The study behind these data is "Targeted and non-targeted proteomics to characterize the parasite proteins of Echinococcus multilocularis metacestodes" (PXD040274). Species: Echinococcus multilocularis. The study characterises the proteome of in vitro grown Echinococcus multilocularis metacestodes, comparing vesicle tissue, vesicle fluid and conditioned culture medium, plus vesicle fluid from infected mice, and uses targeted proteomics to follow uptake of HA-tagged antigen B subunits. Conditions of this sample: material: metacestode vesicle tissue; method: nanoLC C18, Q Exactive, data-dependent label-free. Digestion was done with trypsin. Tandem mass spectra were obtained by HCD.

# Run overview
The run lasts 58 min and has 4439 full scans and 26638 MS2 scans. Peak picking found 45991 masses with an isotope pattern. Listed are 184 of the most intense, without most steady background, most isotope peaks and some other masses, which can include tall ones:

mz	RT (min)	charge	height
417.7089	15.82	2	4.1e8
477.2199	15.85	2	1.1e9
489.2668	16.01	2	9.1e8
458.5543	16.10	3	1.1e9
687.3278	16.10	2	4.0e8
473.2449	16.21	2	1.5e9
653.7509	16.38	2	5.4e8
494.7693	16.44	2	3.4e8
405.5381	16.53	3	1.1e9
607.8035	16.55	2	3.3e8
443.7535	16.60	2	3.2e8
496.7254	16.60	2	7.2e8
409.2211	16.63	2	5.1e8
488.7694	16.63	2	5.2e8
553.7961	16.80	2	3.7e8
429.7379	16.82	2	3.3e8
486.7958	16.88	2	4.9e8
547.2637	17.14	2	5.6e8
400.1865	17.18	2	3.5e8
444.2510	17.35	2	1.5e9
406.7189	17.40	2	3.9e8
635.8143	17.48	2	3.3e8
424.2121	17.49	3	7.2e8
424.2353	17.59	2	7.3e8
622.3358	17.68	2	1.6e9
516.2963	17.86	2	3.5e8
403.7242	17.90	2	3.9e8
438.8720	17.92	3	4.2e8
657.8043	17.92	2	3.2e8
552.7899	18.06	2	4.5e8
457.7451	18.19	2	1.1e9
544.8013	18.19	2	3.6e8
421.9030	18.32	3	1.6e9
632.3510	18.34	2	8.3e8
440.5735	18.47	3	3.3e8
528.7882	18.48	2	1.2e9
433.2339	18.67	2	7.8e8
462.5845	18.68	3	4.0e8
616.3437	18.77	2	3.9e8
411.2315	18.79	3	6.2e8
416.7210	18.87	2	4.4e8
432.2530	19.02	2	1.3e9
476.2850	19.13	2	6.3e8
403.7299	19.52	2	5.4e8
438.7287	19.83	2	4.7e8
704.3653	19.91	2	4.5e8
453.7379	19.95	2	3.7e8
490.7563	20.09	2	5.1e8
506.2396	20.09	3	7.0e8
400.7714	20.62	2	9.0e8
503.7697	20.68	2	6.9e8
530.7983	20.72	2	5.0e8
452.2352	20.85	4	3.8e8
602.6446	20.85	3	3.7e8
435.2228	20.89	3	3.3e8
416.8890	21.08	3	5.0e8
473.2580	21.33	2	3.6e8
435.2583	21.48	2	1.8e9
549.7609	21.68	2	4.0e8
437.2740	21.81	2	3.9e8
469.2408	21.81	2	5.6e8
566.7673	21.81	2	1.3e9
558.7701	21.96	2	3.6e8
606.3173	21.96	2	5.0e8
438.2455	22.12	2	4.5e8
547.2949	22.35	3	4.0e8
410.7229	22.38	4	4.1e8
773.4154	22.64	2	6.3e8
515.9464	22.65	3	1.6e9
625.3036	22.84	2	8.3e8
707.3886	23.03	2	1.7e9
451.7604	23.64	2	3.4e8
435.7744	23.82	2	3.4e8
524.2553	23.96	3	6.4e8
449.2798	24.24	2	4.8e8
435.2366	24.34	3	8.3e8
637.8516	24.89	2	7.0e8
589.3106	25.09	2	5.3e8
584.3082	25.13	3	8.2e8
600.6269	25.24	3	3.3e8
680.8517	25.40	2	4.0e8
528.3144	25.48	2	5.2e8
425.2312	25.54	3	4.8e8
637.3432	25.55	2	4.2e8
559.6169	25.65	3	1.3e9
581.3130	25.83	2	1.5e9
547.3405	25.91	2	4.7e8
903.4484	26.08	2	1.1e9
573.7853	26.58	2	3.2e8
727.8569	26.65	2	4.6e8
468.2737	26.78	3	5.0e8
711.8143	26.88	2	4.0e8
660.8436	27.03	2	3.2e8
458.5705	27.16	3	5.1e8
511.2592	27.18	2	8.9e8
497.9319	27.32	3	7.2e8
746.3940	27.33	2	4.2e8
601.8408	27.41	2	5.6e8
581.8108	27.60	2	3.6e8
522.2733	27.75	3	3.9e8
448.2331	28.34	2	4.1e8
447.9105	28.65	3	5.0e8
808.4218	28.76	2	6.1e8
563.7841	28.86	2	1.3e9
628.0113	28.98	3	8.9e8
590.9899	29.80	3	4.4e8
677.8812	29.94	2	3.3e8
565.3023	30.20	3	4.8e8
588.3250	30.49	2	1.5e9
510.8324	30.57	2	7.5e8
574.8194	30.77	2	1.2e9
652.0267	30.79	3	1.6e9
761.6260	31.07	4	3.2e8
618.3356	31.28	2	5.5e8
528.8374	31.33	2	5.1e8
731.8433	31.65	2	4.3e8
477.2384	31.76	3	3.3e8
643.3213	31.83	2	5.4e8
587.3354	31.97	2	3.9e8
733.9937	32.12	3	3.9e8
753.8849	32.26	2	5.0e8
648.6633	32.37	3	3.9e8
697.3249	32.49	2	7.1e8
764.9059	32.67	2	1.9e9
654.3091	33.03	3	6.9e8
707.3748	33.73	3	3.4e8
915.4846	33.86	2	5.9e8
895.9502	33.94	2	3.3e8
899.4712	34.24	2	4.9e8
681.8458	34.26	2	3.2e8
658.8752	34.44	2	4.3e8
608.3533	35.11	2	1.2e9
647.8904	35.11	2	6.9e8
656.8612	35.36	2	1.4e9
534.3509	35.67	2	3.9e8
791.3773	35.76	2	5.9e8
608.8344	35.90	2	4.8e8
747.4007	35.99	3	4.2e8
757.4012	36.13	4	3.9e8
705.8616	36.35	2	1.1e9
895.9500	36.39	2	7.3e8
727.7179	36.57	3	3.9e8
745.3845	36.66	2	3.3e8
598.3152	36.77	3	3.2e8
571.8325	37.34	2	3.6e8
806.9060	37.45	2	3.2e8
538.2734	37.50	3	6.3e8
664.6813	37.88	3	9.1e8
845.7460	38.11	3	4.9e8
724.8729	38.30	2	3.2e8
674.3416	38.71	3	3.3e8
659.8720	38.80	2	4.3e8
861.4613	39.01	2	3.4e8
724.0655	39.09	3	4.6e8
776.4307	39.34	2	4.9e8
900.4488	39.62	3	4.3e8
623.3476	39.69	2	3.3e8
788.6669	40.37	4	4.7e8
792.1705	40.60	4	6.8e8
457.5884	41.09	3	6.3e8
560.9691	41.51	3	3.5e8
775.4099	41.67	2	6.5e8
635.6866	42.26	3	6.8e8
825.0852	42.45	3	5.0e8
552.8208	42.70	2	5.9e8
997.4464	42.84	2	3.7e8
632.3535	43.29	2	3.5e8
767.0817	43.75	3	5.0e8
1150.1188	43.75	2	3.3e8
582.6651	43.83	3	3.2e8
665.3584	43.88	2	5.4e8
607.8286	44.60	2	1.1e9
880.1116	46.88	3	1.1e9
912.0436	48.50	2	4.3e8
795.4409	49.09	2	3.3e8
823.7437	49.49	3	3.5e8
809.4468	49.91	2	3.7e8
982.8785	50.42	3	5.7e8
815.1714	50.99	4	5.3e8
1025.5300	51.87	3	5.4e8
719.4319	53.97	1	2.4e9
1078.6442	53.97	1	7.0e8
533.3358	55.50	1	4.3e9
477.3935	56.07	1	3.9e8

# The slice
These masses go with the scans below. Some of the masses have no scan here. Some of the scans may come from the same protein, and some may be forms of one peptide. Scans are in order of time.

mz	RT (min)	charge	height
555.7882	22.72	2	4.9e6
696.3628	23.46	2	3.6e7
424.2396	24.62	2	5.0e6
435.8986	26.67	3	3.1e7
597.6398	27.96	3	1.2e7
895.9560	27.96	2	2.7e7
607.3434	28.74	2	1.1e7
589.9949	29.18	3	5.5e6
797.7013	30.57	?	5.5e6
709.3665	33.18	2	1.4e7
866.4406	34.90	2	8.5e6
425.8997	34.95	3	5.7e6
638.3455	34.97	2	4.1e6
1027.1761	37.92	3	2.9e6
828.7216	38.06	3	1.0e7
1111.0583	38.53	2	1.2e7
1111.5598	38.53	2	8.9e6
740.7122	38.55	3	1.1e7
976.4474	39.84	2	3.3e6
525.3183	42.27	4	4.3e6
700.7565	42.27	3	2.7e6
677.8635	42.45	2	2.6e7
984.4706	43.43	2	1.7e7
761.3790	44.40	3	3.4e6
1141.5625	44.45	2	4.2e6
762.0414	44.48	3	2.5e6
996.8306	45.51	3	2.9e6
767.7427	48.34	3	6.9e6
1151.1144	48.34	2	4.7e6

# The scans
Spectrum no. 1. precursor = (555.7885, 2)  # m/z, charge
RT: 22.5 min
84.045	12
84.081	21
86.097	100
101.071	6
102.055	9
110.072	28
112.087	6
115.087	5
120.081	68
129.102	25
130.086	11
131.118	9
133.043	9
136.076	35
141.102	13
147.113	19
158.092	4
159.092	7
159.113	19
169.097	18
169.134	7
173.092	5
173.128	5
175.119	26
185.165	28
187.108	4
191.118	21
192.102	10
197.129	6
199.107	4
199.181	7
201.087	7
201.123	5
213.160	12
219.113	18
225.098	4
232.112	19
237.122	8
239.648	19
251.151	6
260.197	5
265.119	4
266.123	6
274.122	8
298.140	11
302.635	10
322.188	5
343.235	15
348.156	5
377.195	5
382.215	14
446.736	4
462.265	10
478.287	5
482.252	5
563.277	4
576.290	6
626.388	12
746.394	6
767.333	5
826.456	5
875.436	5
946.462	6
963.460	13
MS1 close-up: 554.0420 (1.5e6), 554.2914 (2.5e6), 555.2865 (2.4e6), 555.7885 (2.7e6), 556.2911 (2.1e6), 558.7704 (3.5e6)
Assigned peaks: 175.119 = y1 | 322.188 = y2 | 478.287 = y3 | 382.215 = y6 2+ | 446.736 = y7 2+ | 482.252 = y8 2+ | 219.113 = b2 | 348.156 = b3 | 158.092 = y1-NH3 | 576.290 = y4-NH3 | 746.394 = y6-NH3 | 875.436 = y7-NH3 | 191.118 = a2 | 84.045 = imm E-H2O | 102.055 = imm E | 112.087 = imm R-NH3 | 120.081 = imm F
Top candidate: FAEAVDRFR 0.99
From: Coatomer subunit alpha (EmuJ_000424800, A0A068XXS2)

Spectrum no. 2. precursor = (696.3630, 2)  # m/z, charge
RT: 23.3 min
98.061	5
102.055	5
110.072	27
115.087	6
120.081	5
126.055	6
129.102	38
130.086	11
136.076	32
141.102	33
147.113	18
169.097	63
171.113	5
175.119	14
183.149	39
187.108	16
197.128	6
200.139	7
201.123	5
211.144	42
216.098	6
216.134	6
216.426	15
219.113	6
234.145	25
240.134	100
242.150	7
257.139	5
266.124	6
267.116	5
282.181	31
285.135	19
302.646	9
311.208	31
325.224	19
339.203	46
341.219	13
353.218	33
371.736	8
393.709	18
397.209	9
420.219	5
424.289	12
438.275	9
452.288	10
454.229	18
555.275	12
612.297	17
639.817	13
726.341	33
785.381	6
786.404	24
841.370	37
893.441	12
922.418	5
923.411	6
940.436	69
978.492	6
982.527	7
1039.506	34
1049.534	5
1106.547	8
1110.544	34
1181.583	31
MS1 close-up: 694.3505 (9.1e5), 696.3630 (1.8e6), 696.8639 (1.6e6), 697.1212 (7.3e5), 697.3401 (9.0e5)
Assigned peaks: 147.113 = y1 | 234.145 = y2 | 397.209 = y3 | 454.229 = y4 | 555.275 = y5 | 612.297 = y6 | 726.341 = y7 | 841.370 = y8 | 940.436 = y9 | 1039.506 = y10 | 1110.544 = y11 | 1181.583 = y12 | 639.817 = y13 2+ | 211.144 = b2 | 282.181 = b3 | 353.218 = b4 | 452.288 = b5 | 129.102 = y1-H2O | 130.086 = y1-NH3 | 216.134 = y2-H2O | 922.418 = y9-H2O | 923.411 = y9-NH3 | 978.492 = b11-NH3 | 183.149 = a2 | 325.224 = a4 | 424.289 = a5 | 141.102 = int. PA-CO | 169.097 = int. PA | 171.113 = int. AV | 216.098 = int. GTG | 240.134 = int. PAA | 242.150 = int. AAV | 339.203 = int. PAAV | 341.219 = int. AAVV | 136.076 = imm Y
Top candidate: LPAAVVDNGTGYSK 0.99
From: Actin protein 3B (EmuJ_000292600, A0A068XZE9)

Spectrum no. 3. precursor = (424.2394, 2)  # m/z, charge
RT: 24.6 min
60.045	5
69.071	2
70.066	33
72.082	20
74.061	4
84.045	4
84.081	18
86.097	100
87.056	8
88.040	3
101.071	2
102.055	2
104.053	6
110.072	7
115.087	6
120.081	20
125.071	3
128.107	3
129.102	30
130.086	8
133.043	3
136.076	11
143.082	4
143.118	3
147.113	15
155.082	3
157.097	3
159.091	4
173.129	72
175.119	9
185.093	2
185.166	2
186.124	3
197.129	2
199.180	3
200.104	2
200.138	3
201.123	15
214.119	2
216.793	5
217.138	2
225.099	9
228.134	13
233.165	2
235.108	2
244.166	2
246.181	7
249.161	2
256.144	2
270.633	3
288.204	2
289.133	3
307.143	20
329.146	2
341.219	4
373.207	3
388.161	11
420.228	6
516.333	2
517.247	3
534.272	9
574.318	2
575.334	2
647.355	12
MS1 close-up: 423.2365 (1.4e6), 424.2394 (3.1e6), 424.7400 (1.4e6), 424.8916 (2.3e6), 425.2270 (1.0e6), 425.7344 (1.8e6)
Assigned peaks: 147.113 = y1 | 307.143 = y2 | 420.228 = y3 | 534.272 = y4 | 647.355 = y5 | 201.123 = b2 | 129.102 = y1-H2O | 130.086 = y1-NH3 | 289.133 = y2-H2O | 517.247 = y4-NH3 | 60.045 = a1 | 173.129 = a2 | 200.138 = int. IN-CO | 228.134 = int. IN | 341.219 = int. LIN | 84.081 = imm K-NH3 | 86.097 = imm L/I | 87.056 = imm N | 133.043 = imm C(cam)
Top candidate: SLINIC(cam)K 0.99
From: Coatomer subunit alpha (EmuJ_000424800, A0A068XXS2)

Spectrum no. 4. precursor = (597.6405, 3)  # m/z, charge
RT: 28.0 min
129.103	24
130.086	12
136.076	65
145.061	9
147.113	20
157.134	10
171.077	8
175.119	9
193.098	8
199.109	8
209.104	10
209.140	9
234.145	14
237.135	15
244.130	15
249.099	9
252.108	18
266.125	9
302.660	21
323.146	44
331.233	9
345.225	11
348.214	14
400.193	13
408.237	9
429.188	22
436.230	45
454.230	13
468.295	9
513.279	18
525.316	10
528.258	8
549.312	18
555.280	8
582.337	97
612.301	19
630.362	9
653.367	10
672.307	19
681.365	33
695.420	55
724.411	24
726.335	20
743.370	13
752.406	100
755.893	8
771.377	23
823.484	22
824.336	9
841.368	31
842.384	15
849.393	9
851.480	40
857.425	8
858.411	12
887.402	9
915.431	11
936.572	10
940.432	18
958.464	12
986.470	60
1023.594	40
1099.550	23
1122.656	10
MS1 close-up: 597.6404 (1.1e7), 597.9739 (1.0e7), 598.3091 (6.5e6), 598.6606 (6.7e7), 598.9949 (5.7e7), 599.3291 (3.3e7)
Relative to scan 2, this peptide measures about 399.19 Da heavier. The peaks in common include that scan's y1, y2, y4, y5, y6, y7, y8 and y9. Moved by the same mass: scan 2's b3 to 681.365 (b6 here), b4 to 752.406 (b7 here), b5 to 851.480 (b8 here).
Assigned peaks: 147.113 = y1 | 234.145 = y2 | 199.109 = y3 2+ | 454.230 = y4 | 555.280 = y5 | 612.301 = y6 | 726.335 = y7 | 841.368 = y8 | 940.432 = y9 | 400.193 = b3 | 513.279 = b4 | 681.365 = b6 | 752.406 = b7 | 851.480 = b8 | 129.103 = y1-H2O | 130.086 = y1-NH3 | 824.336 = y8-NH3 | 724.411 = a7 | 823.484 = a8 | 136.076 = imm Y
Top candidate: (ac)-SNRLPAAVVDNGTGYSK 0.99
From: Actin protein 3B (EmuJ_000292600, A0A068XZE9)

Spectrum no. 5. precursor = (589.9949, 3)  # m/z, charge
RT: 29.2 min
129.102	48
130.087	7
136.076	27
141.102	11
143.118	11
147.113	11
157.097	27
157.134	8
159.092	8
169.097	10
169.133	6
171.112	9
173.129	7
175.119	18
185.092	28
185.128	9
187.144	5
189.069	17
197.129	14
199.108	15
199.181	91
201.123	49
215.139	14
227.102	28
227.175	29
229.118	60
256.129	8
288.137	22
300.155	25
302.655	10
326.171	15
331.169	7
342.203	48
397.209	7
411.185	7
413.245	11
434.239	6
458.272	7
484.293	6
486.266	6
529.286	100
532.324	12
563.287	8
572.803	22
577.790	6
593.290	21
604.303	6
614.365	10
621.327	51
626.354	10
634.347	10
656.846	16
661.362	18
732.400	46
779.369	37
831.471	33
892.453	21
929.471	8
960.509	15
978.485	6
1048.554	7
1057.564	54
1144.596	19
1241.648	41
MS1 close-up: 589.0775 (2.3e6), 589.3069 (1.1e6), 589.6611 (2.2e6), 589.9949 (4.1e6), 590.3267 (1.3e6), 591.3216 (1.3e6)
Assigned peaks: 147.113 = y1 | 532.324 = y4 | 661.362 = y5 | 732.400 = y6 | 831.471 = y7 | 960.509 = y8 | 1057.564 = y9 | 529.286 = y9 2+ | 1144.596 = y10 | 572.803 = y10 2+ | 1241.648 = y11 | 621.327 = y11 2+ | 656.846 = y12 2+ | 227.175 = b2 | 342.203 = b3 | 129.102 = y1-H2O | 130.087 = y1-NH3 | 199.181 = a2 | 141.102 = int. AP-CO | 143.118 = int. VA-CO | 157.097 = int. PS-CO | 157.134 = int. LA-CO | 169.097 = int. AP | 171.112 = int. VA | 185.092 = int. PS | 185.128 = int. LA | 199.108 = int. PE-CO | 201.123 = int. LD-CO | 227.102 = int. PE | 229.118 = int. LD | 256.129 = int. APS | 300.155 = int. DLA | 326.171 = int. PEV | 397.209 = int. DLAP | 411.185 = int. PSPE
Top candidate: LLDLAPSPEVAEQTRK as its M+1 isotope 0.99
From: Coatomer subunit alpha (EmuJ_000424800, A0A068XXS2)

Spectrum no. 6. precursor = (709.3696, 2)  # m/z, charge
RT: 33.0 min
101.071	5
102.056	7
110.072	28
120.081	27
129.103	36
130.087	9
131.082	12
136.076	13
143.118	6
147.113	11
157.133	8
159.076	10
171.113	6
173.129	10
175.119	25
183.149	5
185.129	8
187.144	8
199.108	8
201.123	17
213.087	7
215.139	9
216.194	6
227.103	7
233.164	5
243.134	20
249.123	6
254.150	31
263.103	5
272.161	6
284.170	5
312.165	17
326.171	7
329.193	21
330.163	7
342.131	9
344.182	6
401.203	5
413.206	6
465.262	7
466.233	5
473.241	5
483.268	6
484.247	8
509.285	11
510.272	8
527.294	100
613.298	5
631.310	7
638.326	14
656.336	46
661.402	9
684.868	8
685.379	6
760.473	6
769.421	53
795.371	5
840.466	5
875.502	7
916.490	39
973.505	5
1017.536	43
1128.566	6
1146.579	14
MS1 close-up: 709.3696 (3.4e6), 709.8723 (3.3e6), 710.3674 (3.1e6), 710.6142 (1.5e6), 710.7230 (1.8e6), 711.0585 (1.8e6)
Assigned peaks: 175.119 = y1 | 329.193 = y3 | 527.294 = y5 | 656.336 = y6 | 769.421 = y7 | 916.490 = y8 | 1017.536 = y9 | 1146.579 = y10 | 159.076 = b2 | 272.161 = b3 | 401.203 = b4 | 312.165 = y3-NH3 | 509.285 = y5-H2O | 510.272 = y5-NH3 | 638.326 = y6-H2O | 1128.566 = y10-H2O | 254.150 = b3-H2O | 631.310 = b6-H2O | 131.082 = a2 | 171.113 = int. PT-CO | 173.129 = int. SL-CO | 199.108 = int. PT | 201.123 = int. SL | 215.139 = int. LE-CO | 227.103 = int. EP | 243.134 = int. LE | 249.123 = int. TF | 326.171 = int. LET-H2O | 330.163 = int. SLE | 344.182 = int. LET | 102.056 = imm E | 120.081 = imm F
Top candidate: ASLETFIEPTPGR 0.99
From: Coatomer subunit alpha (EmuJ_000424800, A0A068XXS2)

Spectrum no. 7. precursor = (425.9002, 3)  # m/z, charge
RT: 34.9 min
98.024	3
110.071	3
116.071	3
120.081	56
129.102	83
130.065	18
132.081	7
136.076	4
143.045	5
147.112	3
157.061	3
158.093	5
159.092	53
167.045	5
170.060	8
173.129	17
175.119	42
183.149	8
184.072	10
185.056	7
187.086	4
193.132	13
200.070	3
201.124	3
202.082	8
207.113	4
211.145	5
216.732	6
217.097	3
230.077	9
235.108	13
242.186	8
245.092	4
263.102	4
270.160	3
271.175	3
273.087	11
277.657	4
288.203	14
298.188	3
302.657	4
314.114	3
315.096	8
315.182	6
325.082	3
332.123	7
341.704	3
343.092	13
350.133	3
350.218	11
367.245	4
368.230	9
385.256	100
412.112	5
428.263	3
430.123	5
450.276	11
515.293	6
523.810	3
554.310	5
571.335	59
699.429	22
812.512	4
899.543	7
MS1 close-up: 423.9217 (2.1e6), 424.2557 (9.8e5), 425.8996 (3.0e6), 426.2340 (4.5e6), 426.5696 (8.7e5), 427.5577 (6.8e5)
Assigned peaks: 175.119 = y1 | 288.203 = y2 | 385.256 = y3 | 193.132 = y3 2+ | 571.335 = y4 | 699.429 = y5 | 350.218 = y5 2+ | 812.512 = y6 | 899.543 = y7 | 450.276 = y7 2+ | 523.810 = y8 2+ | 230.077 = b2 | 158.093 = y1-NH3 | 271.175 = y2-NH3 | 367.245 = y3-H2O | 368.230 = y3-NH3 | 554.310 = y4-NH3 | 277.657 = y4-NH3 2+ | 341.704 = y5-NH3 2+ | 515.293 = y8-NH3 2+ | 202.082 = a2 | 173.129 = int. SL-CO | 183.149 = int. PI-CO | 201.124 = int. SL | 207.113 = int. FS-CO | 211.145 = int. PI | 217.097 = int. FS-H2O | 235.108 = int. FS | 242.186 = int. LK | 263.102 = int. DF | 315.182 = int. KW | 332.123 = int. DFS-H2O | 350.133 = int. DFS | 428.263 = int. LKW | 120.081 = imm F | 159.092 = imm W
Top candidate: NDFSLKWPIR 0.99
From: Actin protein 3B (EmuJ_000292600, A0A068XZE9)

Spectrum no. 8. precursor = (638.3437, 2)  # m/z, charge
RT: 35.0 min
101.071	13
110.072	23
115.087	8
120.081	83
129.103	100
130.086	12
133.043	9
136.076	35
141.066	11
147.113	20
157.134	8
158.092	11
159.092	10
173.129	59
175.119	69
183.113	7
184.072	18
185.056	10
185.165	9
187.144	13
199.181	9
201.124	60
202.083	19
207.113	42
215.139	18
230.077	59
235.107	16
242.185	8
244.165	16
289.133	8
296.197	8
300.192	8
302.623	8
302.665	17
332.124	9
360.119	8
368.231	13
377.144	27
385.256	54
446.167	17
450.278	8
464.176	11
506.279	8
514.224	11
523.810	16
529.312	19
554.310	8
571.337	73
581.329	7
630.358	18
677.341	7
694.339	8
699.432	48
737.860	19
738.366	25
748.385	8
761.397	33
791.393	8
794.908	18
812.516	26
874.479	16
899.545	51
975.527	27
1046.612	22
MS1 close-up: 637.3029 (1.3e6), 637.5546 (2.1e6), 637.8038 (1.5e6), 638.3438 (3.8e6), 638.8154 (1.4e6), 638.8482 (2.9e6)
The same neutral mass as scan 7, at another charge and at about the same time. The peaks in common include scan 7's y1, y3, y4, y5, y6, y7, y7 2+ and y8 2+.
Assigned peaks: 175.119 = y1 | 385.256 = y3 | 571.337 = y4 | 699.432 = y5 | 812.516 = y6 | 899.545 = y7 | 450.278 = y7 2+ | 1046.612 = y8 | 523.810 = y8 2+ | 581.329 = y9 2+ | 230.077 = b2 | 377.144 = b3 | 464.176 = b4 | 158.092 = y1-NH3 | 368.231 = y3-NH3 | 554.310 = y4-NH3 | 360.119 = b3-NH3 | 446.167 = b4-H2O | 202.083 = a2 | 173.129 = int. SL-CO | 183.113 = int. SL-H2O | 201.124 = int. SL | 207.113 = int. FS-CO | 235.107 = int. FS | 242.185 = int. LK | 120.081 = imm F | 159.092 = imm W
Top candidate: NDFSLKWPIR 0.99
From: Actin protein 3B (EmuJ_000292600, A0A068XZE9)

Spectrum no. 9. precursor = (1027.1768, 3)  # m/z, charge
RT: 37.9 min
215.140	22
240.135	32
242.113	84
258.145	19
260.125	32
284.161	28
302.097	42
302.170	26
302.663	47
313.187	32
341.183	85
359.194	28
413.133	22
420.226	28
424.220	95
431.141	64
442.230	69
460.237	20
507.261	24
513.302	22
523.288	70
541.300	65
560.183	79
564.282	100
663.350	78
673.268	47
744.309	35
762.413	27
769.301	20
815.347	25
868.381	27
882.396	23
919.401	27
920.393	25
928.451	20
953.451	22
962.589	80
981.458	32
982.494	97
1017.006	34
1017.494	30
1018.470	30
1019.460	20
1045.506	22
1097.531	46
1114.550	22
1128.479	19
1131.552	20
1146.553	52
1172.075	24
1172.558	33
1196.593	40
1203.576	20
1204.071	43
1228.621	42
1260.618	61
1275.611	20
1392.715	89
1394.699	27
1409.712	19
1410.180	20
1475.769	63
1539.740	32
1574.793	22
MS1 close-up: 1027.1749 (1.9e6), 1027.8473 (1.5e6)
Assigned peaks: 420.226 = y3 | 507.261 = y4 | 564.282 = y5 | 663.350 = y6 | 762.413 = y7 | 982.494 = y9 | 1097.531 = y10 | 1196.593 = y11 | 1392.715 = y13 | 1017.006 = y19 2+ | 1146.553 = y22 2+ | 1204.071 = y23 2+ | 1260.618 = y24 2+ | 302.170 = b3 | 359.194 = b4 | 460.237 = b5 | 1539.740 = b16 | 1410.180 = b28 2+ | 1114.550 = y22-CH4SO 2+ | 284.161 = b3-H2O | 341.183 = b4-H2O | 442.230 = b5-H2O | 541.300 = b6-H2O | 215.140 = int. LT | 240.135 = int. GTV-H2O | 242.113 = int. TGT-H2O | 258.145 = int. GTV | 260.125 = int. TGT
Top candidate: SLTGTVIDSGDGVTHVM(ox)PVVDGYVVGSC(cam)IK as its M+1 isotope 0.99
From: Actin protein 3B (EmuJ_000292600, A0A068XZE9)

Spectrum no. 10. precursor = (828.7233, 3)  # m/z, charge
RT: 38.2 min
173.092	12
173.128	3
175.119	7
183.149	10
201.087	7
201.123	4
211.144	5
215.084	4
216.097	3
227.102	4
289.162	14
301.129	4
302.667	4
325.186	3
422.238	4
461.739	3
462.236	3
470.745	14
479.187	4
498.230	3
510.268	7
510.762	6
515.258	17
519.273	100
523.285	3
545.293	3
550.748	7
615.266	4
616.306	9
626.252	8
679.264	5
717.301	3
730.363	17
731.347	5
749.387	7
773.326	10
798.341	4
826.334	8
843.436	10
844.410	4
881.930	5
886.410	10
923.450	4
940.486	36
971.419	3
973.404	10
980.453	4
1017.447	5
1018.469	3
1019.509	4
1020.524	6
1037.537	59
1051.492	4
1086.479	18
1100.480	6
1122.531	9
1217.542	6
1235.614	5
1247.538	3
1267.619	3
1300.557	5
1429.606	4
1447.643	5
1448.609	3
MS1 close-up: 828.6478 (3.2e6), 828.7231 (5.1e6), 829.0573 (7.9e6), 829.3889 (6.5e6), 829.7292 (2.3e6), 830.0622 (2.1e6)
Assigned peaks: 175.119 = y1 | 289.162 = y2 | 515.258 = y4 | 616.306 = y5 | 843.436 = y7 | 940.486 = y8 | 470.745 = y8 2+ | 1037.537 = y9 | 519.273 = y9 2+ | 1267.619 = y11 | 201.087 = b2 | 679.264 = b6 | 826.334 = b7 | 973.404 = b8 | 1086.479 = b9 | 1217.542 = b10 | 498.230 = y4-NH3 | 923.450 = y8-NH3 | 461.739 = y8-H2O 2+ | 462.236 = y8-NH3 2+ | 510.268 = y9-H2O 2+ | 510.762 = y9-NH3 2+ | 1300.557 = b11-H2O | 1429.606 = b12-H2O | 173.092 = a2 | 798.341 = a7 | 183.149 = int. PL-CO | 211.144 = int. PL | 216.097 = int. NT | 227.102 = int. EP | 325.186 = int. PLN | 422.238 = int. PPLN | 479.187 = int. PEDH | 523.285 = int. PPLNT | 773.326 = int. PEDHFF
Top candidate: AEPEDHFFLMTEPPLNTPENR 0.99
From: Actin protein 3B (EmuJ_000292600, A0A068XZE9)

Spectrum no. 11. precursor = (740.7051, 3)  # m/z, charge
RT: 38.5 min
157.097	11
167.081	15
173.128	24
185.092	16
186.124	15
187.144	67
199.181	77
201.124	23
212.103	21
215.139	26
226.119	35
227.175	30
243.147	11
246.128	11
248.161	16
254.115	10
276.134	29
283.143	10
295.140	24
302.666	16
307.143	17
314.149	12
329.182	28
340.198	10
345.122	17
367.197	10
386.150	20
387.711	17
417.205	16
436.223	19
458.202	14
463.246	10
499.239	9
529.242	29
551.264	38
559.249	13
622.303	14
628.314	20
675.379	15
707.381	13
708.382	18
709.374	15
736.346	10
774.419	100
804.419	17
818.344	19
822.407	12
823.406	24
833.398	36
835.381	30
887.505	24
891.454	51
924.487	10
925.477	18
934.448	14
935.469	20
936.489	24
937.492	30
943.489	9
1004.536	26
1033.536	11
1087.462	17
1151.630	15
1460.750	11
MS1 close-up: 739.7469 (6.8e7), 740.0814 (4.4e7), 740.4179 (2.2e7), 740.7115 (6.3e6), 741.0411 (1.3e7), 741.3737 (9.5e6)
Assigned peaks: 774.419 = y7 | 387.711 = y7 2+ | 887.505 = y8 | 835.381 = b8 | 935.469 = y17-NH3 2+ | 559.249 = b6-NH3 | 818.344 = b8-NH3
Top candidate: IGYAGNMQPQC(cam)IIPSC(cam)IAVK 0.60 / none of these 0.40
From: Actin protein 3B (EmuJ_000292600, A0A068XZE9), if the peptide is right
Probable co-eluting peptide: SPSLWEEEEVVTPNAPFC(cam)K, charge 3, m/z 740.35; its peaks: 185.092 = b2 | 307.143 = y2 | 551.264 = y4 | 622.303 = y5 | 736.346 = y6 | 833.398 = y7 | 934.448 = y8 | 1087.462 = b9

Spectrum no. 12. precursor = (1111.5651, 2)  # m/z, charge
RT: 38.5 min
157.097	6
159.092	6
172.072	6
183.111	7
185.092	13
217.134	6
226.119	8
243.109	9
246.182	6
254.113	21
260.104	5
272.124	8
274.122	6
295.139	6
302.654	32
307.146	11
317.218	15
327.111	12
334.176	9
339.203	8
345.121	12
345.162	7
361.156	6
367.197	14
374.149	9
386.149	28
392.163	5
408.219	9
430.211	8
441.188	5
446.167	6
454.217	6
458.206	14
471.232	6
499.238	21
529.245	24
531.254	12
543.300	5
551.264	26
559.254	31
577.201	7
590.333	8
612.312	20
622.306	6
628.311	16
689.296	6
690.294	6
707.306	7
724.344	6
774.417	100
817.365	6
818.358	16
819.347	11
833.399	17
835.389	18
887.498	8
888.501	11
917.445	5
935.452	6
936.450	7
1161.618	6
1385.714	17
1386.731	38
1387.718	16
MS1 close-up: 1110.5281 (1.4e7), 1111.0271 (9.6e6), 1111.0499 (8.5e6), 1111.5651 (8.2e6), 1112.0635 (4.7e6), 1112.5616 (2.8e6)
Assigned peaks: 246.182 = y2 | 317.218 = y3 | 590.333 = y5 | 774.417 = y7 | 887.498 = y8 | 1385.714 = y12 | 334.176 = b3 | 707.306 = b7 | 835.389 = b8 | 935.452 = y17-NH3 2+ | 559.254 = b6-NH3 | 689.296 = b7-H2O | 690.294 = b7-NH3 | 817.365 = b8-H2O | 818.358 = b8-NH3 | 243.109 = int. AGN | 327.111 = int. PSC(cam)-H2O | 345.121 = int. PSC(cam) | 361.156 = int. SC(cam)I | 374.149 = int. NMQ | 386.149 = int. PQC(cam) | 458.206 = int. IPSC(cam) | 529.245 = int. PSC(cam)IA | 612.312 = int. PQC(cam)II | 628.311 = int. PSC(cam)IAV | 888.501 = y8 M+1
Top candidate: IGYAGNMQPQC(cam)IIPSC(cam)IAVK as its M+2 isotope 0.85 / none of these 0.15
From: Actin protein 3B (EmuJ_000292600, A0A068XZE9)

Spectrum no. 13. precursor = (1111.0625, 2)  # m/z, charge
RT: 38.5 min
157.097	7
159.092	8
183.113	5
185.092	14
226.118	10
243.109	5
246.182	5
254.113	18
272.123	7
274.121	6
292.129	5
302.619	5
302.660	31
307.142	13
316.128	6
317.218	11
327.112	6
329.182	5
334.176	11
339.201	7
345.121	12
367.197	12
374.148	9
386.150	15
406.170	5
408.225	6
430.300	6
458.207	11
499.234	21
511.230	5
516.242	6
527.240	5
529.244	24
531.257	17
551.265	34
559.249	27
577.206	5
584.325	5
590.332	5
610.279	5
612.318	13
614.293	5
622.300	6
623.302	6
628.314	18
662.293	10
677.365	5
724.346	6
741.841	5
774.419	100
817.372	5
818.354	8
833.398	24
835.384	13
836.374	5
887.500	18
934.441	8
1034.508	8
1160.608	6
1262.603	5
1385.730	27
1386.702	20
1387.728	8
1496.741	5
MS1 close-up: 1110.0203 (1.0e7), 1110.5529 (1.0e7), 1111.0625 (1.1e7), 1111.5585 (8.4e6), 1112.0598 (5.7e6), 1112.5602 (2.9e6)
Assigned peaks: 246.182 = y2 | 317.218 = y3 | 430.300 = y4 | 590.332 = y5 | 677.365 = y6 | 774.419 = y7 | 887.500 = y8 | 1160.608 = y10 | 1385.730 = y12 | 334.176 = b3 | 835.384 = b8 | 1496.741 = y13-NH3 | 559.249 = b6-NH3 | 817.372 = b8-H2O | 818.354 = b8-NH3 | 243.109 = int. AGN | 292.129 = int. GYA | 327.112 = int. PSC(cam)-H2O | 345.121 = int. PSC(cam) | 374.148 = int. NMQ | 386.150 = int. PQC(cam) | 406.170 = int. YAGN | 458.207 = int. IPSC(cam) | 499.234 = int. PQC(cam)I | 529.244 = int. PSC(cam)IA | 612.318 = int. PQC(cam)II | 628.314 = int. PSC(cam)IAV
Top candidate: IGYAGNMQPQC(cam)IIPSC(cam)IAVK as its M+1 isotope 0.90
From: Actin protein 3B (EmuJ_000292600, A0A068XZE9)

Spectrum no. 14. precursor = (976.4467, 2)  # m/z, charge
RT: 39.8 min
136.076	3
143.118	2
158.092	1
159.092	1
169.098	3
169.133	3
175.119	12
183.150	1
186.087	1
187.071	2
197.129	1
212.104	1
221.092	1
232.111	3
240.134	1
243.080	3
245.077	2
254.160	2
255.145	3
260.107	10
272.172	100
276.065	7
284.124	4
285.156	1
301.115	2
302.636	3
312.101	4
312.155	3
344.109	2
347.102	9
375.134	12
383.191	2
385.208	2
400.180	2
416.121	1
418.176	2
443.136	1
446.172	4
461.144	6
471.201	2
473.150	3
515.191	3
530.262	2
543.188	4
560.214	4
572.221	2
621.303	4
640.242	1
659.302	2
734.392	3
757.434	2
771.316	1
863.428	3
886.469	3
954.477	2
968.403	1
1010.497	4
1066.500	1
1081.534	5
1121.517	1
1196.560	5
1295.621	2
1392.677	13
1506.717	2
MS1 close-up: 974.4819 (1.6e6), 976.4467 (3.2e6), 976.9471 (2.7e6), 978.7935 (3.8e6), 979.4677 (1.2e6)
Assigned peaks: 175.119 = y1 | 272.172 = y2 | 621.303 = y5 | 734.392 = y6 | 863.428 = y7 | 1010.497 = y8 | 1081.534 = y9 | 1196.560 = y10 | 1295.621 = y11 | 1392.677 = y12 | 1506.717 = y13 | 260.107 = b2 | 375.134 = b3 | 446.172 = b4 | 560.214 = b5 | 158.092 = y1-NH3 | 254.160 = y2-H2O | 255.145 = y2-NH3 | 543.188 = b5-NH3 | 640.242 = b6-NH3 | 232.111 = a2 | 418.176 = a4 | 169.133 = int. PV-CO | 186.087 = int. AN | 187.071 = int. DA | 197.129 = int. PV | 212.104 = int. NP | 276.065 = int. C(cam)D | 301.115 = int. DAN | 312.155 = int. PVD | 347.102 = int. C(cam)DA | 383.191 = int. PVDA | 461.144 = int. C(cam)DAN | 530.262 = int. PVDAF | 659.302 = int. PVDAFE | 136.076 = imm Y
Top candidate: VC(cam)DANPVDAFELAYDPR 0.99
From: Coatomer subunit alpha (EmuJ_000424800, A0A068XXS2)

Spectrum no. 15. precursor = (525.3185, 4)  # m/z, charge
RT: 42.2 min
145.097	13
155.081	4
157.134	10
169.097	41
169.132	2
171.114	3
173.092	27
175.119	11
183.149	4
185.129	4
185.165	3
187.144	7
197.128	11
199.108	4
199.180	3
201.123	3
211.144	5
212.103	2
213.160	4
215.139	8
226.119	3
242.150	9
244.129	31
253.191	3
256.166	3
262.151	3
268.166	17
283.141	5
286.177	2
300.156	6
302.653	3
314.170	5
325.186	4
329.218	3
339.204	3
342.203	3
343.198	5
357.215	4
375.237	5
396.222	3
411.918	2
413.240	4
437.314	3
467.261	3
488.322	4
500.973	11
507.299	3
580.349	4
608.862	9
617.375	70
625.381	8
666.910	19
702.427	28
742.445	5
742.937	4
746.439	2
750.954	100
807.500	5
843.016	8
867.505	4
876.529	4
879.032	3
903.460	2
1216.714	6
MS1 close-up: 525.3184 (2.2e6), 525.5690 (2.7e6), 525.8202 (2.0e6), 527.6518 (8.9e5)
Assigned peaks: 175.119 = y1 | 262.151 = y2 | 375.237 = y3 | 488.322 = y4 | 625.381 = y5 | 867.505 = y7 | 617.375 = y10 2+ | 411.918 = y10 3+ | 666.910 = y11 2+ | 702.427 = y12 2+ | 750.954 = y13 2+ | 500.973 = y13 3+ | 807.500 = y14 2+ | 843.016 = y15 2+ | 242.150 = b3 | 343.198 = b4 | 1216.714 = y10-NH3 | 608.862 = y10-NH3 2+ | 742.445 = y13-NH3 2+ | 325.186 = b4-H2O | 396.222 = b5-H2O | 467.261 = b6-H2O | 580.349 = b7-H2O | 145.097 = int. TA-CO | 155.081 = int. TA-H2O | 157.134 = int. AL-CO | 169.097 = int. PA | 169.132 = int. VP-CO | 171.114 = int. AV | 173.092 = int. TA | 183.149 = int. LP-CO | 185.129 = int. AL | 187.144 = int. LT-CO | 197.128 = int. VP | 201.123 = int. IS | 211.144 = int. LP | 215.139 = int. LT | 226.119 = int. TAA-H2O | 244.129 = int. TAA | 256.166 = int. AAL | 268.166 = int. PAV | 286.177 = int. ALT | 357.215 = int. ALTA
Top candidate: GALTAALPAVPLRLEHLISR 0.99
From: Coatomer subunit alpha (EmuJ_000424800, A0A068XXS2)

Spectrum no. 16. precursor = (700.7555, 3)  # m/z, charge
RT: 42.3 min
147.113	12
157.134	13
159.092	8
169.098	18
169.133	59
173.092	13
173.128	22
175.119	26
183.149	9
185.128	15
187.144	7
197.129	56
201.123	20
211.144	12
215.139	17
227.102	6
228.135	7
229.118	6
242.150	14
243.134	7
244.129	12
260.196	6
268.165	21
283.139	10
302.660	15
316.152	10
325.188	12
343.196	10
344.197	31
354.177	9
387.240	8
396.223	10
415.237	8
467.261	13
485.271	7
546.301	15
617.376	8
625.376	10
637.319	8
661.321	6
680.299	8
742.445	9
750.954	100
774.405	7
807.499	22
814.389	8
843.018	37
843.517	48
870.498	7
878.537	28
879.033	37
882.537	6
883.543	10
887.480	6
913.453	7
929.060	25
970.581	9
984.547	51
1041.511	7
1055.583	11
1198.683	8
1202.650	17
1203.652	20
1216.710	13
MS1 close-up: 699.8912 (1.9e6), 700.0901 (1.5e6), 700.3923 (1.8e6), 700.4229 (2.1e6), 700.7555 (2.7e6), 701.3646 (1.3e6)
Assigned peaks: 175.119 = y1 | 625.376 = y5 | 617.376 = y10 2+ | 750.954 = y13 2+ | 807.499 = y14 2+ | 843.018 = y15 2+ | 878.537 = y16 2+ | 929.060 = y17 2+ | 242.150 = b3 | 343.196 = b4 | 485.271 = b6 | 1216.710 = y10-NH3 | 742.445 = y13-NH3 2+ | 325.188 = b4-H2O | 396.223 = b5-H2O | 467.261 = b6-H2O | 244.129 = int. TAA | 268.165 = int. PAV | 843.517 = y15 2+ M+1 | 879.033 = y16 2+ M+1
Top candidate: GALTAALPAVPLRLEHLISR as its M+2 isotope 0.90
From: Coatomer subunit alpha (EmuJ_000424800, A0A068XXS2)

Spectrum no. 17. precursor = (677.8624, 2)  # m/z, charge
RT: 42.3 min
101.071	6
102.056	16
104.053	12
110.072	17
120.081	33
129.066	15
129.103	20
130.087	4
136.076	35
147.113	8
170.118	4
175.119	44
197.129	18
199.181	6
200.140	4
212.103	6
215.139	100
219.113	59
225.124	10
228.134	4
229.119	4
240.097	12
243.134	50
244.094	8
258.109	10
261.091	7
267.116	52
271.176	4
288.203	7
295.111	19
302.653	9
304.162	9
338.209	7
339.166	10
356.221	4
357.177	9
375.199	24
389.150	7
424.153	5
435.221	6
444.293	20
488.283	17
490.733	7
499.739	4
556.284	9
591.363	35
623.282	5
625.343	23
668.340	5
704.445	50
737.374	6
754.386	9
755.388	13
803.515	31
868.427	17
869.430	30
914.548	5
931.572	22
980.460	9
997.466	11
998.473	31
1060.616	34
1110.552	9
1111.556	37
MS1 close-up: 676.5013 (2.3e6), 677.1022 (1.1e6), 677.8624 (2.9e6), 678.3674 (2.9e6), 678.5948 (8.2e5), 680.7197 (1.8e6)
Assigned peaks: 175.119 = y1 | 288.203 = y2 | 444.293 = y4 | 591.363 = y5 | 704.445 = y6 | 803.515 = y7 | 931.572 = y8 | 1060.616 = y9 | 295.111 = b2 | 424.153 = b3 | 271.176 = y2-NH3 | 914.548 = y8-NH3 | 267.116 = a2 | 339.166 = int. EQV-H2O | 357.177 = int. EQV | 389.150 = int. MEQ | 101.071 = imm Q | 102.056 = imm E | 104.053 = imm M | 120.081 = imm F | 136.076 = imm Y
Top candidate: YMEQVIFGVLR 0.99
From: Actin protein 3B (EmuJ_000292600, A0A068XZE9)

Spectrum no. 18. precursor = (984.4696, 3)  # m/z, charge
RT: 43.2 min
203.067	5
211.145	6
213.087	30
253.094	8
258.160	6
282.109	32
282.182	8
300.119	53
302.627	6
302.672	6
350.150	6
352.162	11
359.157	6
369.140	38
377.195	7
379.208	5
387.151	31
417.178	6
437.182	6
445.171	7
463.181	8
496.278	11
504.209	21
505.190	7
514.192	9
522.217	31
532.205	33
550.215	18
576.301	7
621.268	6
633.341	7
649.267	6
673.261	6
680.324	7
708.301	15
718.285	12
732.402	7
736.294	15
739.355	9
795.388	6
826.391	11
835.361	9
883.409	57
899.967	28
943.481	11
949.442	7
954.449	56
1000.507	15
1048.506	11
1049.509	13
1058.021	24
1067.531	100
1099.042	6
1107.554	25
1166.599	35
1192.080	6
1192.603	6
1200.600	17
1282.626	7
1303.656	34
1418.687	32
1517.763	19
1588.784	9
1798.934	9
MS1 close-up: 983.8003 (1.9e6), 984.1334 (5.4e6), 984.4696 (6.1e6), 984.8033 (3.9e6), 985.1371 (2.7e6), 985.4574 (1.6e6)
Assigned peaks: 377.195 = y3 | 739.355 = y6 | 826.391 = y7 | 883.409 = y8 | 954.449 = y9 | 1067.531 = y10 | 1166.599 = y11 | 1303.656 = y12 | 1418.687 = y13 | 1517.763 = y14 | 1588.784 = y15 | 1798.934 = y17 | 899.967 = y17 2+ | 943.481 = y18 2+ | 1000.507 = y19 2+ | 1058.021 = y20 2+ | 1107.554 = y21 2+ | 1200.600 = y22 2+ | 300.119 = b3 | 387.151 = b4 | 550.215 = b5 | 736.294 = b6 | 835.361 = b7 | 1049.509 = y10-H2O | 1099.042 = y21-NH3 2+ | 1192.080 = y22-NH3 2+ | 282.109 = b3-H2O | 369.140 = b4-H2O | 532.205 = b5-H2O | 718.285 = b6-H2O | 359.157 = a4 | 522.217 = a5 | 708.301 = a6 | 203.067 = int. DS | 211.145 = int. PL | 213.087 = int. PD | 253.094 = int. DH | 282.182 = int. PLA | 350.150 = int. YW | 352.162 = int. VDH | 437.182 = int. SYW | 463.181 = int. PDSY | 496.278 = int. PLAVD
Top candidate: SPDSYWVDNSPLAVDHVLAGSYAQAMR as its M+2 isotope 0.99
From: Coatomer subunit alpha (EmuJ_000424800, A0A068XXS2)

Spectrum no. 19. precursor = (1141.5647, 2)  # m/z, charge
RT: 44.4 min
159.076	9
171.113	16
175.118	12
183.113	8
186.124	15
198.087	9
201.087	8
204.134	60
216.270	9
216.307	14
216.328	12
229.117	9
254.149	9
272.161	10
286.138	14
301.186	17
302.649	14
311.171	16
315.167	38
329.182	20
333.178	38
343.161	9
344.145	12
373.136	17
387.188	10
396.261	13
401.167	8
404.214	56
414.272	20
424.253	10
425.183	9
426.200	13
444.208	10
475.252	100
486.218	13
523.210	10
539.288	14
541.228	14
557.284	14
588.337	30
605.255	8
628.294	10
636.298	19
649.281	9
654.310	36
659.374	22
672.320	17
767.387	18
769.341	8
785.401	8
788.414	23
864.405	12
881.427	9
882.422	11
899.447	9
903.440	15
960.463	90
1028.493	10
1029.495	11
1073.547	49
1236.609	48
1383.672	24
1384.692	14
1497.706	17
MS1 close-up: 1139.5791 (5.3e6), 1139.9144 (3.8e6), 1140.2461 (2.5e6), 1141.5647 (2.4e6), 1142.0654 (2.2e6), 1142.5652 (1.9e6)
Assigned peaks: 204.134 = y2 | 333.178 = y3 | 404.214 = y4 | 475.252 = y5 | 588.337 = y6 | 659.374 = y7 | 788.414 = y8 | 903.440 = y9 | 960.463 = y10 | 1073.547 = y11 | 1236.609 = y12 | 1383.672 = y13 | 171.113 = b2 | 272.161 = b3 | 329.182 = b4 | 672.320 = b7 | 785.401 = b8 | 899.447 = b9 | 186.124 = y2-H2O | 315.167 = y3-H2O | 387.188 = y4-NH3 | 254.149 = b3-H2O | 311.171 = b4-H2O | 424.253 = b5-H2O | 539.288 = b6-H2O | 654.310 = b7-H2O | 767.387 = b8-H2O | 882.422 = b9-NH3 | 1029.495 = b10-NH3 | 301.186 = a4 | 159.076 = int. GT | 201.087 = int. EA | 229.117 = int. LD | 286.138 = int. GLD | 343.161 = int. DLN | 344.145 = int. LDD | 373.136 = int. GDEA | 401.167 = int. GLDD | 425.183 = int. NFY
Top candidate: LGTGLDDLNFYIGDEAIAAEGK 0.99
From: Actin protein 3B (EmuJ_000292600, A0A068XZE9)

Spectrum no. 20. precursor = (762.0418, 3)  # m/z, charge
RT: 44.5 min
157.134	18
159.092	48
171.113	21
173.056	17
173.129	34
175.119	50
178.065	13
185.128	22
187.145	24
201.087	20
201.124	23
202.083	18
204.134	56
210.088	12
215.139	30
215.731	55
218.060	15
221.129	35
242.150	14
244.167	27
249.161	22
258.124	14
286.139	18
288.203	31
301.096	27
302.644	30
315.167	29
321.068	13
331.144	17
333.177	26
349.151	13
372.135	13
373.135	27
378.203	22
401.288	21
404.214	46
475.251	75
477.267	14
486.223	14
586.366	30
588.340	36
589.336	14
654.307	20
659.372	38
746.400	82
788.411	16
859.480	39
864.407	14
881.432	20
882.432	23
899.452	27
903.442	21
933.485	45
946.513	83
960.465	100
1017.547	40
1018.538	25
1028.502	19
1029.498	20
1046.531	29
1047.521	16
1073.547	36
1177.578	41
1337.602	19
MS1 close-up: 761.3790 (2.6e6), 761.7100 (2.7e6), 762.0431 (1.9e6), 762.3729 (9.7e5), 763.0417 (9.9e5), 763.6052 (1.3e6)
Assigned peaks: 204.134 = y2 | 333.177 = y3 | 404.214 = y4 | 475.251 = y5 | 588.340 = y6 | 659.372 = y7 | 788.411 = y8 | 903.442 = y9 | 960.465 = y10 | 1073.547 = y11 | 171.113 = b2 | 899.452 = b9 | 315.167 = y3-H2O | 654.307 = b7-H2O | 881.432 = b9-H2O | 1028.502 = b10-H2O | 1029.498 = b10-NH3 | 244.167 = a3 | 286.139 = int. GLD | 373.135 = int. GDEA | 882.432 = b9-H2O M+1
Top candidate: LGTGLDDLNFYIGDEAIAAEGK as its M+2 isotope 0.80 / LGTGLDDLN(deam)FYIGDEAIAAEGK as its M+1 isotope 0.10
From: Actin protein 3B (EmuJ_000292600, A0A068XZE9)

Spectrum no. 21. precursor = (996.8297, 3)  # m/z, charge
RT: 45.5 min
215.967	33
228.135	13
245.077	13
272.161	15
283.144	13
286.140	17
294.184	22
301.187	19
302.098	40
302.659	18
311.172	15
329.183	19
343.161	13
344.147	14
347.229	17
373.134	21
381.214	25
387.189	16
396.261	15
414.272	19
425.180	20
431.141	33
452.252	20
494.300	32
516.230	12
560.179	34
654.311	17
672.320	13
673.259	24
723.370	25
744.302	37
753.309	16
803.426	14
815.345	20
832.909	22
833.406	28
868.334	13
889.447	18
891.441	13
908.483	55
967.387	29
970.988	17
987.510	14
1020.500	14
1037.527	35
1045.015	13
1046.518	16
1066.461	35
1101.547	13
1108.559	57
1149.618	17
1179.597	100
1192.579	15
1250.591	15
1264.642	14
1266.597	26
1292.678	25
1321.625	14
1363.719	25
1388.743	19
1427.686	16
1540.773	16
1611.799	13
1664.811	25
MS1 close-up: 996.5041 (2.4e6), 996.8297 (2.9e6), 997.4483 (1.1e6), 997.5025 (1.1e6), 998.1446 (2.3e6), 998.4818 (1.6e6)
Assigned peaks: 347.229 = y3 | 494.300 = y4 | 723.370 = y6 | 908.483 = y8 | 1037.527 = y9 | 1108.559 = y10 | 1179.597 = y11 | 1292.678 = y12 | 1363.719 = y13 | 1664.811 = y16 | 832.909 = y16 2+ | 889.447 = y17 2+ | 970.988 = y18 2+ | 1101.547 = y20 2+ | 272.161 = b3 | 329.183 = b4 | 672.320 = b7 | 1046.518 = b10 | 1020.500 = y9-NH3 | 311.172 = b4-H2O | 654.311 = b7-H2O | 301.187 = a4 | 228.135 = int. LN | 245.077 = int. DE | 286.140 = int. GLD | 302.098 = int. GDE | 343.161 = int. DLN | 344.147 = int. LDD | 373.134 = int. GDEA | 387.189 = int. TGLD | 425.180 = int. NFY | 833.406 = y16 2+ M+1
Top candidate: LGTGLDDLNFYIGDEAIAAEGKNDFSLK as its M+2 isotope 0.99
From: Actin protein 3B (EmuJ_000292600, A0A068XZE9)

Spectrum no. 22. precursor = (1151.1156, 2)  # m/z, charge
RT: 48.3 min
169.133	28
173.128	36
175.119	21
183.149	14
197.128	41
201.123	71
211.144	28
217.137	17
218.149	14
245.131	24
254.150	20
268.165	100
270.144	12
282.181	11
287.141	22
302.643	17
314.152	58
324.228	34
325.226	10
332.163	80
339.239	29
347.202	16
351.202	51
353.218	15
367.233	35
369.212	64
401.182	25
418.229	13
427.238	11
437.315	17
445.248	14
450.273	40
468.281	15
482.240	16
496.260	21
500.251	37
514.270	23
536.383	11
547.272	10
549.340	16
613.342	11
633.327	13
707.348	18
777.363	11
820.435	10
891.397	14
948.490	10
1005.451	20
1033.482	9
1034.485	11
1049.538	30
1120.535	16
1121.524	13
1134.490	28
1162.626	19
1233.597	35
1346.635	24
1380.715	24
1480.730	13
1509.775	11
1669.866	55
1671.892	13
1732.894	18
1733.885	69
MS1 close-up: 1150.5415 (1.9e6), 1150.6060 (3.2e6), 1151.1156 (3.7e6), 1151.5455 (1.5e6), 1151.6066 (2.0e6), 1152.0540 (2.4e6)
Assigned peaks: 218.149 = y2 | 418.229 = y4 | 547.272 = y5 | 777.363 = y7 | 891.397 = y8 | 1005.451 = y9 | 1134.490 = y10 | 1346.635 = y12 | 1669.866 = y15 | 201.123 = b2 | 332.163 = b3 | 445.248 = b4 | 314.152 = b3-H2O | 427.238 = b4-H2O | 514.270 = b5-H2O | 613.342 = b6-H2O | 173.128 = a2 | 324.228 = int. PLL | 437.315 = int. PLLL | 536.383 = int. PLLLV
Top candidate: SIMLSVPLLLVENNTEEAEAK as its M+1 isotope 0.90
From: Coatomer subunit alpha (EmuJ_000424800, A0A068XXS2)

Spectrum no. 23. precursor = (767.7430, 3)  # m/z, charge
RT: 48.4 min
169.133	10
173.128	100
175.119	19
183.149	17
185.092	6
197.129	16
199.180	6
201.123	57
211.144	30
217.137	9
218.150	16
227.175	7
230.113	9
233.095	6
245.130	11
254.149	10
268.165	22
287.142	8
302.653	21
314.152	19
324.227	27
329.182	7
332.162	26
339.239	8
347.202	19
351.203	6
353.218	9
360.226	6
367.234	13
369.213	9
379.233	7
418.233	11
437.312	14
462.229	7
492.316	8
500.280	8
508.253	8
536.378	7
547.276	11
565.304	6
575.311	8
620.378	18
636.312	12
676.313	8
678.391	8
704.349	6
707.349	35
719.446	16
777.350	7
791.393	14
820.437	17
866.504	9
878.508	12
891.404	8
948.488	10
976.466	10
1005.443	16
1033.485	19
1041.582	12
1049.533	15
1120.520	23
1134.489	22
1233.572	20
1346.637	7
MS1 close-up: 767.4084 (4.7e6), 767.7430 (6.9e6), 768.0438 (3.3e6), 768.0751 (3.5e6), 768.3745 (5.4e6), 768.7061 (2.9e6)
Assigned peaks: 218.150 = y2 | 418.233 = y4 | 547.276 = y5 | 676.313 = y6 | 777.350 = y7 | 891.404 = y8 | 1005.443 = y9 | 1134.489 = y10 | 1233.572 = y11 | 1346.637 = y12 | 201.123 = b2 | 332.162 = b3 | 329.182 = y3-H2O | 314.152 = b3-H2O | 173.128 = a2 | 324.227 = int. PLL | 437.312 = int. PLLL | 536.378 = int. PLLLV
Top candidate: SIMLSVPLLLVENNTEEAEAK as its M+1 isotope 0.99
From: Coatomer subunit alpha (EmuJ_000424800, A0A068XXS2)

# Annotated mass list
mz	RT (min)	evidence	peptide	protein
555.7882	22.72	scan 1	FAEAVDRFR	Coatomer subunit alpha (A0A068XXS2)
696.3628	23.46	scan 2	LPAAVVDNGTGYSK	Actin protein 3B (A0A068XZE9)
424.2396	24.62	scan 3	SLINIC(cam)K	Coatomer subunit alpha (A0A068XXS2)
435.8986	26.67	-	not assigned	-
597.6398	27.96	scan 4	(ac)-SNRLPAAVVDNGTGYSK	Actin protein 3B (A0A068XZE9)
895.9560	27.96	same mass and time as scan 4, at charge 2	(ac)-SNRLPAAVVDNGTGYSK	Actin protein 3B (A0A068XZE9)
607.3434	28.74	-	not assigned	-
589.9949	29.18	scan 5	LLDLAPSPEVAEQTRK as its M+1 isotope	Coatomer subunit alpha (A0A068XXS2)
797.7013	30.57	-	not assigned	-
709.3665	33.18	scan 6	ASLETFIEPTPGR	Coatomer subunit alpha (A0A068XXS2)
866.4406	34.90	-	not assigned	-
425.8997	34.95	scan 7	NDFSLKWPIR	Actin protein 3B (A0A068XZE9)
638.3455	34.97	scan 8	NDFSLKWPIR	Actin protein 3B (A0A068XZE9)
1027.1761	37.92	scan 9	SLTGTVIDSGDGVTHVM(ox)PVVDGYVVGSC(cam)IK as its M+1 isotope	Actin protein 3B (A0A068XZE9)
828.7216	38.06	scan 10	AEPEDHFFLMTEPPLNTPENR	Actin protein 3B (A0A068XZE9)
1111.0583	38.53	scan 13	IGYAGNMQPQC(cam)IIPSC(cam)IAVK as its M+1 isotope	Actin protein 3B (A0A068XZE9)
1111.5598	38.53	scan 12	IGYAGNMQPQC(cam)IIPSC(cam)IAVK as its M+2 isotope	Actin protein 3B (A0A068XZE9)
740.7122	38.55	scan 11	IGYAGNMQPQC(cam)IIPSC(cam)IAVK (uncertain)	Actin protein 3B (A0A068XZE9), if the peptide is right
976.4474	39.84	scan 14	VC(cam)DANPVDAFELAYDPR	Coatomer subunit alpha (A0A068XXS2)
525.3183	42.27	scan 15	GALTAALPAVPLRLEHLISR	Coatomer subunit alpha (A0A068XXS2)
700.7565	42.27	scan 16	GALTAALPAVPLRLEHLISR as its M+2 isotope	Coatomer subunit alpha (A0A068XXS2)
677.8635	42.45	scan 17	YMEQVIFGVLR	Actin protein 3B (A0A068XZE9)
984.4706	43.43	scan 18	SPDSYWVDNSPLAVDHVLAGSYAQAMR as its M+2 isotope	Coatomer subunit alpha (A0A068XXS2)
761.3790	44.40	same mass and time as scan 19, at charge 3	LGTGLDDLNFYIGDEAIAAEGK	Actin protein 3B (A0A068XZE9)
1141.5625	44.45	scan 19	LGTGLDDLNFYIGDEAIAAEGK	Actin protein 3B (A0A068XZE9)
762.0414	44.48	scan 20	LGTGLDDLNFYIGDEAIAAEGK as its M+2 isotope (uncertain)	Actin protein 3B (A0A068XZE9)
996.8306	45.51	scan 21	LGTGLDDLNFYIGDEAIAAEGKNDFSLK as its M+2 isotope	Actin protein 3B (A0A068XZE9)
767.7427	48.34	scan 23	SIMLSVPLLLVENNTEEAEAK as its M+1 isotope	Coatomer subunit alpha (A0A068XXS2)
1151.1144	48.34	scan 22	SIMLSVPLLLVENNTEEAEAK as its M+1 isotope	Coatomer subunit alpha (A0A068XXS2)

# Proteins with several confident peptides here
- Scans 1, 3, 5, 6, 14, 15, 16, 18, 22 and 23: 8 peptides of Coatomer subunit alpha (EmuJ_000424800, A0A068XXS2). These scans cover residues 943-982, 1029-1048, 1061-1097, 1167-1182 and 1186-1202 of its 1293 residues.
- Scans 2, 4, 7, 8, 9, 10, 12, 13, 17, 19, 20 and 21: 9 peptides of Actin protein 3B (EmuJ_000292600, A0A068XZE9). These scans cover residues 2-38, 51-82, 95-126 and 165-194 of its 454 residues. Scan 11 may belong here too.